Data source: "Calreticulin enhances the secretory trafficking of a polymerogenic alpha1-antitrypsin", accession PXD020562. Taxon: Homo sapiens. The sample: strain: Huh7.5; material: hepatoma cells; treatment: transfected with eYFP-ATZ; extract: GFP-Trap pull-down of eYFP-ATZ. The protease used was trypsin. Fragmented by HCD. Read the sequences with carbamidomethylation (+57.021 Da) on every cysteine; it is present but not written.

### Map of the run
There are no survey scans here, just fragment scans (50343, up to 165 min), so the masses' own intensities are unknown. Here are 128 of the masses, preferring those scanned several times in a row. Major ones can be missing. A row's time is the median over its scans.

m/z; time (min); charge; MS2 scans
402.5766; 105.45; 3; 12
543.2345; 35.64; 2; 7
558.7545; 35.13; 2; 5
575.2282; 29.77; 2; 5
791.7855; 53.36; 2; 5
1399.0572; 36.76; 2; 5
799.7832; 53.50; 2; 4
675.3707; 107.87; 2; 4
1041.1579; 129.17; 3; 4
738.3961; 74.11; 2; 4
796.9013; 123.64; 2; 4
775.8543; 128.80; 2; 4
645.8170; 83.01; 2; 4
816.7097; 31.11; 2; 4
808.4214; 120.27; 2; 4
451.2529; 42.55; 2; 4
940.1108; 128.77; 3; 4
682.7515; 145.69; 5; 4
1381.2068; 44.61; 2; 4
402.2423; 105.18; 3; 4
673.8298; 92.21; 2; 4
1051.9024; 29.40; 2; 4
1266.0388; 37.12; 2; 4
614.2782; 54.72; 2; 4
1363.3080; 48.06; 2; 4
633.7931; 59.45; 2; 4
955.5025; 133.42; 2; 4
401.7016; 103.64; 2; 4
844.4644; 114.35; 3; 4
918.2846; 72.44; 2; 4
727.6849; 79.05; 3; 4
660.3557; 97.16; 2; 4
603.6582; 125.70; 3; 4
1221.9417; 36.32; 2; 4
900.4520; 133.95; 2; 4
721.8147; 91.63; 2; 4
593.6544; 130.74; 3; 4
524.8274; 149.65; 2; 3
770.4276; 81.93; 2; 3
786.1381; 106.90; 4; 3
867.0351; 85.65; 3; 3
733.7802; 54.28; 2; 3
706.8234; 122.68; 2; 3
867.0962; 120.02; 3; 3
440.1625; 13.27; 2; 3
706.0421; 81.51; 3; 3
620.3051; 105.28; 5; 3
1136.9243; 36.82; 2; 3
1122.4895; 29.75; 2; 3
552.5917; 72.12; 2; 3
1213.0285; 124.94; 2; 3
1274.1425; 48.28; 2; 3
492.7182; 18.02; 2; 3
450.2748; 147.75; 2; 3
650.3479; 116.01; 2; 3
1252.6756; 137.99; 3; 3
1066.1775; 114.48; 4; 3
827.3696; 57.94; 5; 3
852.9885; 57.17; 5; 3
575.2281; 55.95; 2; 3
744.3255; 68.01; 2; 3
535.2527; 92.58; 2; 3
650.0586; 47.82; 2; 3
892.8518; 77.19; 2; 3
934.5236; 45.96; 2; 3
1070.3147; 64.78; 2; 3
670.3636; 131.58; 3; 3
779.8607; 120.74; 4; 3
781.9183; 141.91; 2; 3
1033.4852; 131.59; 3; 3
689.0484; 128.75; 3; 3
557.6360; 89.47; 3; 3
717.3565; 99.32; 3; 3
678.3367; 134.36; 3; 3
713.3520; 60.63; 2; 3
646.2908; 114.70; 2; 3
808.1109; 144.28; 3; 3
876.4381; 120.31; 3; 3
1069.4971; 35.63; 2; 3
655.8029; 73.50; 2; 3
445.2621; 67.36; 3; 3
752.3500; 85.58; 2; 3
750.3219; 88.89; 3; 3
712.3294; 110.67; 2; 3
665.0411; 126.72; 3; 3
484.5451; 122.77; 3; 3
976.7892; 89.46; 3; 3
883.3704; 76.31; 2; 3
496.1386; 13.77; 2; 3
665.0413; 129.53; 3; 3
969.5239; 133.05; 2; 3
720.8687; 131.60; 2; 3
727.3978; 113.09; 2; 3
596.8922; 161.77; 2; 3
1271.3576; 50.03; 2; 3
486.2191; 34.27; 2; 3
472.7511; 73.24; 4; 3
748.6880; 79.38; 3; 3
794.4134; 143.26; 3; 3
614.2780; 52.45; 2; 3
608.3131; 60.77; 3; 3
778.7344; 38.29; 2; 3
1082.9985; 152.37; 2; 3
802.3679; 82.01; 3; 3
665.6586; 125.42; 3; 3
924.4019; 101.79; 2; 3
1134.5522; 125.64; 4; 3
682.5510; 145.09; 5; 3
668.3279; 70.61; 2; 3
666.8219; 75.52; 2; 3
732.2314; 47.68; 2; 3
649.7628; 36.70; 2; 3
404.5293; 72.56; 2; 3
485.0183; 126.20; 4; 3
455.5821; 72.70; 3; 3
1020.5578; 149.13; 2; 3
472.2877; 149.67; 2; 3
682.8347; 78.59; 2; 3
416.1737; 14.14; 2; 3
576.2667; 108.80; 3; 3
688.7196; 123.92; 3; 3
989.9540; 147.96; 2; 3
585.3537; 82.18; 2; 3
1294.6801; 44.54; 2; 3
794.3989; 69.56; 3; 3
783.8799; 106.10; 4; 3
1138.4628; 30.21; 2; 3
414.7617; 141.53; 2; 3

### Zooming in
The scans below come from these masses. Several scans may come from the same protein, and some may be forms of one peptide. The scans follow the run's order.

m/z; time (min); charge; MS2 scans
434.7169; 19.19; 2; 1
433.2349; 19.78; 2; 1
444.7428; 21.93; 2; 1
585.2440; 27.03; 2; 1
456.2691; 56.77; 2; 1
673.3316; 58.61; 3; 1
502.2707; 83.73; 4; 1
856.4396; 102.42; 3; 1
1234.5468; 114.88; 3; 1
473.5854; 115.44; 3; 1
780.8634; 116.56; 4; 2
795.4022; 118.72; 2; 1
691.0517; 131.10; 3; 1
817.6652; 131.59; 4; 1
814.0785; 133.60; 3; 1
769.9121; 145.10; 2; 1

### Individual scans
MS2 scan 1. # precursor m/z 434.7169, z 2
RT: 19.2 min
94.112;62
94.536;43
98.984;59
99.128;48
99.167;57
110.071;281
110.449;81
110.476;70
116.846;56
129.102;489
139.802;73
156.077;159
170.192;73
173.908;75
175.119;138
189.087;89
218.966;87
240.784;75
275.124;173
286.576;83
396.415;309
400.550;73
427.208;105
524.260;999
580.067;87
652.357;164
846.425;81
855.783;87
Ions assigned:
| m/z | ion |
|---|---|
| 175.119 | y1 +R |
| 427.208 | y3 +HD |
| 524.260 | y4 +P |
| 652.357 | y5 +K |
| 189.087 | a2 |
| 110.071 | imm. H |
Peptide call: SEKPHDR, 95%

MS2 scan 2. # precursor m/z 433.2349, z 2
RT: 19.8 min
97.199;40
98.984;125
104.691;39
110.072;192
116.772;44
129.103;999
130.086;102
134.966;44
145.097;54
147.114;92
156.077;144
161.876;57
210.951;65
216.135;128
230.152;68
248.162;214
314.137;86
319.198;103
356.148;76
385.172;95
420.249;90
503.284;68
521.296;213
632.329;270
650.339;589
Ions assigned:
| m/z | ion |
|---|---|
| 147.114 | y1 +K |
| 248.162 | y2 +T |
| 319.198 | y3 +A |
| 420.249 | y4 +T |
| 521.296 | y5 +T |
| 650.339 | y6 +E |
| 216.135 | b2 +SK |
| 129.103 | y1-H2O |
| 130.086 | y1-NH3 |
| 230.152 | y2-H2O |
| 503.284 | y5-H2O |
| 632.329 | y6-H2O |
Peptide call: SKETTATK, 99%

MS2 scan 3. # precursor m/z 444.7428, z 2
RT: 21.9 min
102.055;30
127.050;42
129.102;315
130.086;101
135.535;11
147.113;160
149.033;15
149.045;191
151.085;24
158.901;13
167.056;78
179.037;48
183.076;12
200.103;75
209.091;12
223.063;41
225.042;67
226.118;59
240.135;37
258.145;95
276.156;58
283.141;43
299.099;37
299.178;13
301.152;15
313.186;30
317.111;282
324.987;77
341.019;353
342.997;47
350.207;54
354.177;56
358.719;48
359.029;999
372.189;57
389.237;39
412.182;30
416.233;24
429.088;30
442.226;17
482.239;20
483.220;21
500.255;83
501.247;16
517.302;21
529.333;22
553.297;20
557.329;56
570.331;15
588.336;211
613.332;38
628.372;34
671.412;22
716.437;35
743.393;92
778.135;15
Ions assigned:
| m/z | ion |
|---|---|
| 147.113 | y1 +K |
| 276.156 | y2 +E |
| 389.237 | y3 +I |
| 517.302 | y4 +Q |
| 588.336 | y5 +A |
| 716.437 | y6 +K |
| 358.719 | y6++ |
| 416.233 | y7++ +D |
| 301.152 | b3 +GDK |
| 372.189 | b4 +A |
| 613.332 | b6 +QI |
| 129.102 | y1-H2O |
| 130.086 | y1-NH3 |
| 258.145 | y2-H2O |
| 570.331 | y5-H2O |
| 350.207 | y6-NH3++ |
| 283.141 | b3-H2O |
| 354.177 | b4-H2O |
| 482.239 | b5-H2O |
| 483.220 | b5-NH3 |
| 313.186 | int(AQI) |
| 102.055 | imm. E |
Peptide call: GDKAQIEK, 99%

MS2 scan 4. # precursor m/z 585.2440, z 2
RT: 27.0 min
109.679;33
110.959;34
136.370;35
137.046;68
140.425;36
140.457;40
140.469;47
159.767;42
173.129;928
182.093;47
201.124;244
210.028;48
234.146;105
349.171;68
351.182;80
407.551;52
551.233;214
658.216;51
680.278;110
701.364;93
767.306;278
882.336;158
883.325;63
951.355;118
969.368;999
Ions assigned:
| m/z | ion |
|---|---|
| 234.146 | y2 +SK |
| 349.171 | y3 +D |
| 551.233 | y5 +SD |
| 680.278 | y6 +E |
| 767.306 | y7 +S |
| 882.336 | y8 +D |
| 969.368 | y9 +S |
| 201.124 | b2 +SL |
| 951.355 | y9-H2O |
| 173.129 | a2 |
Peptide call: SLSDSESDDSK, 99%

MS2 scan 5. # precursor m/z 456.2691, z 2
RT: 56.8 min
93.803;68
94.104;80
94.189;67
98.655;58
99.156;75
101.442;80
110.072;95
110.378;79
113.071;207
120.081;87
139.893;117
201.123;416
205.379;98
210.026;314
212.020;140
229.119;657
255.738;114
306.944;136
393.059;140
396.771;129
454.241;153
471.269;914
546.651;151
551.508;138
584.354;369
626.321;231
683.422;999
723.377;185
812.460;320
Ions assigned:
| m/z | ion |
|---|---|
| 471.269 | y4 |
| 584.354 | y5 +L |
| 683.422 | y6 +V |
| 812.460 | y7 +E |
| 229.119 | b2 +VE |
| 454.241 | y4-NH3 |
| 201.123 | a2 |
Peptide call: VEVLPQAR, 99%

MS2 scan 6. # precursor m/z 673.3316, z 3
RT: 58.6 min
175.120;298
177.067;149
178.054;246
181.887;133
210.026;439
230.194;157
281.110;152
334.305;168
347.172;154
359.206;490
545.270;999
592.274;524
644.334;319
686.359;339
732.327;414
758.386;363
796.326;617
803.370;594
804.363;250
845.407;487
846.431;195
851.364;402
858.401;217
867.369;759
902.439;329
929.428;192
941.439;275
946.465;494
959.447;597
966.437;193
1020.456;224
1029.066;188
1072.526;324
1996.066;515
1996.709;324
Ions assigned:
| m/z | ion |
|---|---|
| 175.120 | y1 +R |
| 359.206 | y3 +SP |
| 545.270 | y5 +AD |
| 644.334 | y6 +V |
| 758.386 | y7 +N |
| 845.407 | y8 +S |
| 946.465 | y9 +T |
| 686.359 | b7 |
| 858.401 | b9 +N[Deamidated]G |
| 959.447 | b10 +T |
| 1072.526 | b11 +L |
| 929.428 | y9-NH3 |
| 941.439 | b10-H2O |
Peptide call: KGTENGVN[Deamidated]GTLTSNVADSPR, 80% or KGTEN[Deamidated]GVNGTLTSNVADSPR, 15%
The peaks do not settle the modification site.

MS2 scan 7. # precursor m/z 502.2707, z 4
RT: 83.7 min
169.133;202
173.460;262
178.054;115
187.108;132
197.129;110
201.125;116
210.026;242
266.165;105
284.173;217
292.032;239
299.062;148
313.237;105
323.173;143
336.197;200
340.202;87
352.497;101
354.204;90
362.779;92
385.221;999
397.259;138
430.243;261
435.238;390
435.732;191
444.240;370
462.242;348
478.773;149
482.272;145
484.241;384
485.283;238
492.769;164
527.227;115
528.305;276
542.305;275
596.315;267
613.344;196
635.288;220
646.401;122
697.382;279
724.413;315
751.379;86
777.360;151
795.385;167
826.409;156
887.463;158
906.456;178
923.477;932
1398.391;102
Ions assigned:
| m/z | ion |
|---|---|
| 284.173 | y2 +HK |
| 397.259 | y3 +L |
| 697.382 | y5 +NW |
| 826.409 | y6 +E |
| 923.477 | y7 +P |
| 462.242 | y7++ |
| 385.221 | b3 +RLD |
| 482.272 | b4 +P |
| 596.315 | b5 +N |
| 724.413 | b6 +K |
| 887.463 | b7 +Y |
| 444.240 | b7++ |
| 492.769 | b8++ +P |
| 542.305 | b9++ +V |
| 906.456 | y7-NH3 |
| 435.238 | b7-H2O++ |
| 435.732 | b7-NH3++ |
| 169.133 | int(PV-CO) |
| 197.129 | int(PV) |
| 340.202 | int(PNK) |
| 527.227 | int(PENW) |
Peptide call: RLDPNKYPVPENWLHK, 99%

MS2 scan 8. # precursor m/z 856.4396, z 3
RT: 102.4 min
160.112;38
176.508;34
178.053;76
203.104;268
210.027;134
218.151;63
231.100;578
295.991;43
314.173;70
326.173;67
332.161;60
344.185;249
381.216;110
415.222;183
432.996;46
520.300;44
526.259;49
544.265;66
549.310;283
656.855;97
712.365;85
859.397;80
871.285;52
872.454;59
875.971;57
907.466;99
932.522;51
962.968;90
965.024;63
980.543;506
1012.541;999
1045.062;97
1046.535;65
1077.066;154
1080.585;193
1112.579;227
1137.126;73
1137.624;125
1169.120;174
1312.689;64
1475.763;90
Ions assigned:
| m/z | ion |
|---|---|
| 218.151 | y2 +AK |
| 381.216 | y3 +Y |
| 549.310 | y5 +PA |
| 712.365 | y6 +Y |
| 859.397 | y7 +M[Oxidation] |
| 907.466 | y16++ |
| 1012.541 | y18++ +PI |
| 1077.066 | y19++ +E |
| 1112.579 | y20++ +A |
| 1169.120 | y21++ +L |
| 231.100 | b2 +TE |
| 344.185 | b3 +L |
| 415.222 | b4 +A |
| 544.265 | b5 +E |
| 980.543 | y18-CH4SO++ |
| 1045.062 | y19-CH4SO++ |
| 1080.585 | y20-CH4SO++ |
| 1137.126 | y21-CH4SO++ |
| 326.173 | b3-H2O |
| 526.259 | b5-H2O |
| 203.104 | a2 |
| 314.173 | int(ELA) |
| 332.161 | int(YPA) |
| 1137.624 | y21-CH4SO++ iso1 |
Peptide call: TELAEPIAIRPTSETVM[Oxidation]YPAYAK, 90%

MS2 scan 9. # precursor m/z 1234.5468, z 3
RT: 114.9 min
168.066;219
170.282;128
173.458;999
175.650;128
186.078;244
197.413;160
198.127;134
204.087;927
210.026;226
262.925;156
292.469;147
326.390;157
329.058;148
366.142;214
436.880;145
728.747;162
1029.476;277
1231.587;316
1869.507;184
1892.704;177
Ions assigned: no ion series assigned
Peptide call: unidentified

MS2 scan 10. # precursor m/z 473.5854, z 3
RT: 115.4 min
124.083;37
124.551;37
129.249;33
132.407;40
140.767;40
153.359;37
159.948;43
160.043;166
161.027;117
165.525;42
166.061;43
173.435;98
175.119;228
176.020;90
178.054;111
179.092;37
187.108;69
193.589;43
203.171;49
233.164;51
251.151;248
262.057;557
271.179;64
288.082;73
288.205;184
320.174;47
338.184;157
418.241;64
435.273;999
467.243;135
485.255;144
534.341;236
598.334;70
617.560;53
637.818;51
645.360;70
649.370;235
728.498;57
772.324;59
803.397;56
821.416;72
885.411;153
Ions assigned:
| m/z | ion |
|---|---|
| 175.119 | y1 +R |
| 288.205 | y2 +L |
| 435.273 | y3 +F |
| 534.341 | y4 +V |
| 649.370 | y5 +D |
| 821.416 | y7 +GD |
| 251.151 | b2 +LH |
| 338.184 | b3 +S |
| 485.255 | b4 +F |
| 598.334 | b5 +L |
| 885.411 | b8 +GDD |
| 271.179 | y2-NH3 |
| 418.241 | y3-NH3 |
| 803.397 | y7-H2O |
| 320.174 | b3-H2O |
| 467.243 | b4-H2O |
| 288.082 | int(GDD) |
Peptide call: LHSFLGDDVFLR, 99%

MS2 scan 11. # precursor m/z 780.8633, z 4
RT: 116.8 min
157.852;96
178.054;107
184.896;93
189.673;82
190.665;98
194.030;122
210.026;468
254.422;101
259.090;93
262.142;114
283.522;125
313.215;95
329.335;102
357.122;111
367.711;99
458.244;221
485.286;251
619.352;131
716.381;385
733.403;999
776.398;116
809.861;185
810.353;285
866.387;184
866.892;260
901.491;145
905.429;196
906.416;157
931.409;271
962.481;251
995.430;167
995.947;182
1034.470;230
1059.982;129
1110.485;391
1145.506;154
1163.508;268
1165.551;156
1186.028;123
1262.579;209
Ions assigned: no ion series assigned
Peptide call: unknown

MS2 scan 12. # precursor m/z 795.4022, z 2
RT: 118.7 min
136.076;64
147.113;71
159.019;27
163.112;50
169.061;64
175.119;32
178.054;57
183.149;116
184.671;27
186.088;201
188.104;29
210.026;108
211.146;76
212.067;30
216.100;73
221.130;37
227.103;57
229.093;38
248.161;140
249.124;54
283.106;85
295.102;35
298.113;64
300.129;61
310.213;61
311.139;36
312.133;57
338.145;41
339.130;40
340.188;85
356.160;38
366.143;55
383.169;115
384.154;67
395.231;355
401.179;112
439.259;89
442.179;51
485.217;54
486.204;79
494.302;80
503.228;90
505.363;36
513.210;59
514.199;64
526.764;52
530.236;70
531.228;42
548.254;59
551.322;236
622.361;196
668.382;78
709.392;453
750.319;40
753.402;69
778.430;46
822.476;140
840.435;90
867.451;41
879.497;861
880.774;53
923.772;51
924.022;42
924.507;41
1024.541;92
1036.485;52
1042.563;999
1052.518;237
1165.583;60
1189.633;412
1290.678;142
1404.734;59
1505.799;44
Ions assigned:
| m/z | ion |
|---|---|
| 147.113 | y1 +K |
| 248.161 | y2 +T |
| 395.231 | y3 +F |
| 494.302 | y4 +V |
| 551.322 | y5 +G |
| 622.361 | y6 +A |
| 709.392 | y7 +S |
| 822.476 | y8 +L |
| 879.497 | y9 +G |
| 1042.563 | y10 +Y |
| 1189.633 | y11 +F |
| 1290.678 | y12 +T |
| 1404.734 | y13 +N |
| 186.088 | b2 +AN |
| 300.129 | b3 +N |
| 401.179 | b4 +T |
| 548.254 | b5 +F |
| 1024.541 | y10-H2O |
| 169.061 | b2-NH3 |
| 283.106 | b3-NH3 |
| 383.169 | b4-H2O |
| 384.154 | b4-NH3 |
| 530.236 | b5-H2O |
| 531.228 | b5-NH3 |
| 750.319 | b7-H2O |
| 188.104 | int(NT-CO) |
| 216.100 | int(NT) |
| 221.130 | int(TF-CO) |
| 229.093 | int(NN) |
| 249.124 | int(TF) |
| 311.139 | int(FY) |
| 136.076 | imm. Y |
Peptide call: ANNTFYGLSAGVFTK, 99%

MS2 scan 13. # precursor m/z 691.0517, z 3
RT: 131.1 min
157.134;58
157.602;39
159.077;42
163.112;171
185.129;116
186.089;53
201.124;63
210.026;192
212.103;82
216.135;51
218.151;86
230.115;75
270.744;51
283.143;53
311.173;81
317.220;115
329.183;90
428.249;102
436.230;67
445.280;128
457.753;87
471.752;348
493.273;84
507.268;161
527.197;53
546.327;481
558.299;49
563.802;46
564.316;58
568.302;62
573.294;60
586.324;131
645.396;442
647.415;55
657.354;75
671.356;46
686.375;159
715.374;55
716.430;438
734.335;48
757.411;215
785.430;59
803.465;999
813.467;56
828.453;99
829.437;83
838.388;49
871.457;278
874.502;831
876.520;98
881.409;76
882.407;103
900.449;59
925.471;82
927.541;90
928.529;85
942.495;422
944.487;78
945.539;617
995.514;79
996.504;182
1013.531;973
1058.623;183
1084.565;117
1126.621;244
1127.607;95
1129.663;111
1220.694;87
Ions assigned:
| m/z | ion |
|---|---|
| 218.151 | y2 +AK |
| 317.220 | y3 +V |
| 445.280 | y4 +Q |
| 546.327 | y5 +T |
| 645.396 | y6 +V |
| 716.430 | y7 +A |
| 803.465 | y8 +S |
| 874.502 | y9 +A |
| 945.539 | y10 +A |
| 1058.623 | y11 +L |
| 1129.663 | y12 +A |
| 216.135 | b2 +SK |
| 573.294 | b5 +LED |
| 686.375 | b6 +I |
| 757.411 | b7 +A |
| 871.457 | b8 +N |
| 436.230 | b8++ |
| 942.495 | b9 +A |
| 471.752 | b9++ |
| 1013.531 | b10 +A |
| 507.268 | b10++ |
| 1126.621 | b11 +L |
| 201.124 | y2-NH3 |
| 428.249 | y4-NH3 |
| 925.471 | b9-NH3 |
| 995.514 | b10-H2O |
| 996.504 | b10-NH3 |
| 157.134 | int(IA-CO) |
| 159.077 | int(AS) |
| 185.129 | int(IA) |
| 186.089 | int(AN) |
| 212.103 | int(TQ-H2O) |
| 230.115 | int(TQ) |
| 311.173 | int(VTQ-H2O) |
| 329.183 | int(VTQ) |
Peptide call: SKLEDIANAALAASAVTQVAK, 99%

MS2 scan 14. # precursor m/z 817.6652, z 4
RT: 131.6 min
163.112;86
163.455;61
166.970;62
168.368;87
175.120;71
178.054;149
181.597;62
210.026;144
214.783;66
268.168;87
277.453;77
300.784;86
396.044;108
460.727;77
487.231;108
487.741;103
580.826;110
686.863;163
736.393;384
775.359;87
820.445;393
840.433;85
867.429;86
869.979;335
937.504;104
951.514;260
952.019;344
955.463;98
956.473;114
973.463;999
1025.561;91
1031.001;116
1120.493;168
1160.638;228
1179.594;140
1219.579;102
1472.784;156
Ions assigned:
| m/z | ion |
|---|---|
| 175.120 | y1 +R |
| 775.359 | y6 |
| 973.463 | y8 +PT |
| 487.231 | y8++ |
| 1120.493 | y9 +M[Oxidation] |
| 1219.579 | y10 +V |
| 1160.638 | b10 |
| 580.826 | b10++ |
| 686.863 | b12++ +PD |
| 736.393 | b13++ +V |
| 820.445 | b15++ +PA |
| 869.979 | b16++ +V |
| 951.514 | b17++ +Y |
| 955.463 | y8-H2O |
| 268.168 | int(VPA) |
| 952.019 | b17++ iso1 |
| 956.473 | y8-H2O iso1 |
Peptide call: LLLHSDRDPIPDVPAVYFVM[Oxidation]PTEENIDR, 90%

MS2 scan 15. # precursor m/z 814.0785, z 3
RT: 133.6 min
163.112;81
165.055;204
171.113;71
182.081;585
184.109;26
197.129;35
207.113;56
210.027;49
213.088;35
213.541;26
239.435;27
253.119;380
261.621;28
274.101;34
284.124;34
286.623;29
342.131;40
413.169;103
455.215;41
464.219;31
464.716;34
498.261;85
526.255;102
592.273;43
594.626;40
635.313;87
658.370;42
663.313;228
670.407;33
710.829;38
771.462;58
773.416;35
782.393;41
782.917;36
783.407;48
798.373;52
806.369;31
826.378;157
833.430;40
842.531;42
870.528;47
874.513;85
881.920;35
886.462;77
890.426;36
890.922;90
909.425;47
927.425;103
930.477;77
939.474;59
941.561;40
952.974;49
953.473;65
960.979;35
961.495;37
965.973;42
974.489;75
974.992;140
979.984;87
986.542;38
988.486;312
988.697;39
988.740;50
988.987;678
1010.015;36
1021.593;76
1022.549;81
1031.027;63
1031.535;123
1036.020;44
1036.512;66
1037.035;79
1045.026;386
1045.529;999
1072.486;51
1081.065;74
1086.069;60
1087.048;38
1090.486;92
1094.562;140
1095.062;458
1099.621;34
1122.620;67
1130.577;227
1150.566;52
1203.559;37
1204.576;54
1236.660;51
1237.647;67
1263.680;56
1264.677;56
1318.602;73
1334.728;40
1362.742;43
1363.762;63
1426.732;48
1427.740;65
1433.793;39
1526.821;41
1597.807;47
Ions assigned:
| m/z | ion |
|---|---|
| 182.081 | y1 +Y |
| 253.119 | y2 +A |
| 874.513 | y8 |
| 1021.593 | y9 +F |
| 1122.620 | y10 +T |
| 1237.647 | y11 +D |
| 284.124 | b3 +APD |
| 413.169 | b4 +E |
| 526.255 | b5 +L |
| 663.313 | b6 +H |
| 826.378 | b7 +Y |
| 927.425 | b8 +T |
| 464.219 | b8++ |
| 1090.486 | b9 +Y |
| 1203.559 | b10 +L |
| 1318.602 | b11 +D |
| 890.426 | b15++ |
| 988.486 | b17++ +PV |
| 1045.026 | b18++ +I |
| 1094.562 | b19++ +V |
| 909.425 | b8-H2O |
| 455.215 | b8-H2O++ |
| 1072.486 | b9-H2O |
| 881.920 | b15-NH3++ |
| 979.984 | b17-NH3++ |
| 1036.020 | b18-H2O++ |
| 1036.512 | b18-NH3++ |
| 498.261 | a5 |
| 635.313 | a6 |
| 342.131 | int(PDE) |
| 592.273 | int(PDELH) |
| 464.716 | b8++ iso1 |
| 988.987 | b17++ iso1 |
Peptide call: APDELHYTYLDTFGRPVIVAY, 99%

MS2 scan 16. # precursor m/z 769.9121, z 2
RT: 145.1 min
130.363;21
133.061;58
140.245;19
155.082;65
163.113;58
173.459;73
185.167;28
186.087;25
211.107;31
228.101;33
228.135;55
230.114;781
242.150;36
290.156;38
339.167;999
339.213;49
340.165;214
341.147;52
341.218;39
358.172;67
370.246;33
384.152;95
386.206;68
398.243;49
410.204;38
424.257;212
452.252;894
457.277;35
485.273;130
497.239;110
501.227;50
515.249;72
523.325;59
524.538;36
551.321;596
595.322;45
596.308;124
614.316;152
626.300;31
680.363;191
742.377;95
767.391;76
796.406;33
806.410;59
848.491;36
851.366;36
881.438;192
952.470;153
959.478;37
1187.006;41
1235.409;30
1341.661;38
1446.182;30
Ions assigned: no ion series assigned
Peptide call: unidentified

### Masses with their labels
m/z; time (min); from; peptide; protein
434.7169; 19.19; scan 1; SEKPHDR; CDC42EP1
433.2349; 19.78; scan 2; SKETTATK; TOMM34
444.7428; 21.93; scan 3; GDKAQIEK; HSPD1
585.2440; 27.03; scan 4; SLSDSESDDSK; CBX3
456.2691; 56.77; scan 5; VEVLPQAR; CDC42EP1
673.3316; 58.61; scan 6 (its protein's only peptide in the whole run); KGTENGVN[Deamidated]GTLTSNVADSPR (site uncertain); TRAM1 (rests on one peptide)
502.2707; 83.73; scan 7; RLDPNKYPVPENWLHK; FEN1
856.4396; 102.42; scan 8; TELAEPIAIRPTSETVM[Oxidation]YPAYAK; EPRS1
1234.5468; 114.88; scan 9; not assigned; -
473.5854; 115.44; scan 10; LHSFLGDDVFLR; PYGL
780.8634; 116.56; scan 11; not assigned; -
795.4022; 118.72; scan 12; ANNTFYGLSAGVFTK; ALDH1A1
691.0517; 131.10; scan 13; SKLEDIANAALAASAVTQVAK; SCFD1
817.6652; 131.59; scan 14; LLLHSDRDPIPDVPAVYFVM[Oxidation]PTEENIDR; SCFD1
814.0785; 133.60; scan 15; APDELHYTYLDTFGRPVIVAY; RPN1
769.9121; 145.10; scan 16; not assigned; -

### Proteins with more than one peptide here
- Scans 1 and 5: 2 peptides of Cdc42 effector protein 1 (CDC42EP1, Q00587). These scans cover residues 169-175 and 341-348 of its 391 residues.
- Scans 13 and 14: 2 peptides of Sec1 family domain-containing protein 1 (SCFD1, Q8WVM8). These scans cover residues 74-101 and 125-145 of its 642 residues.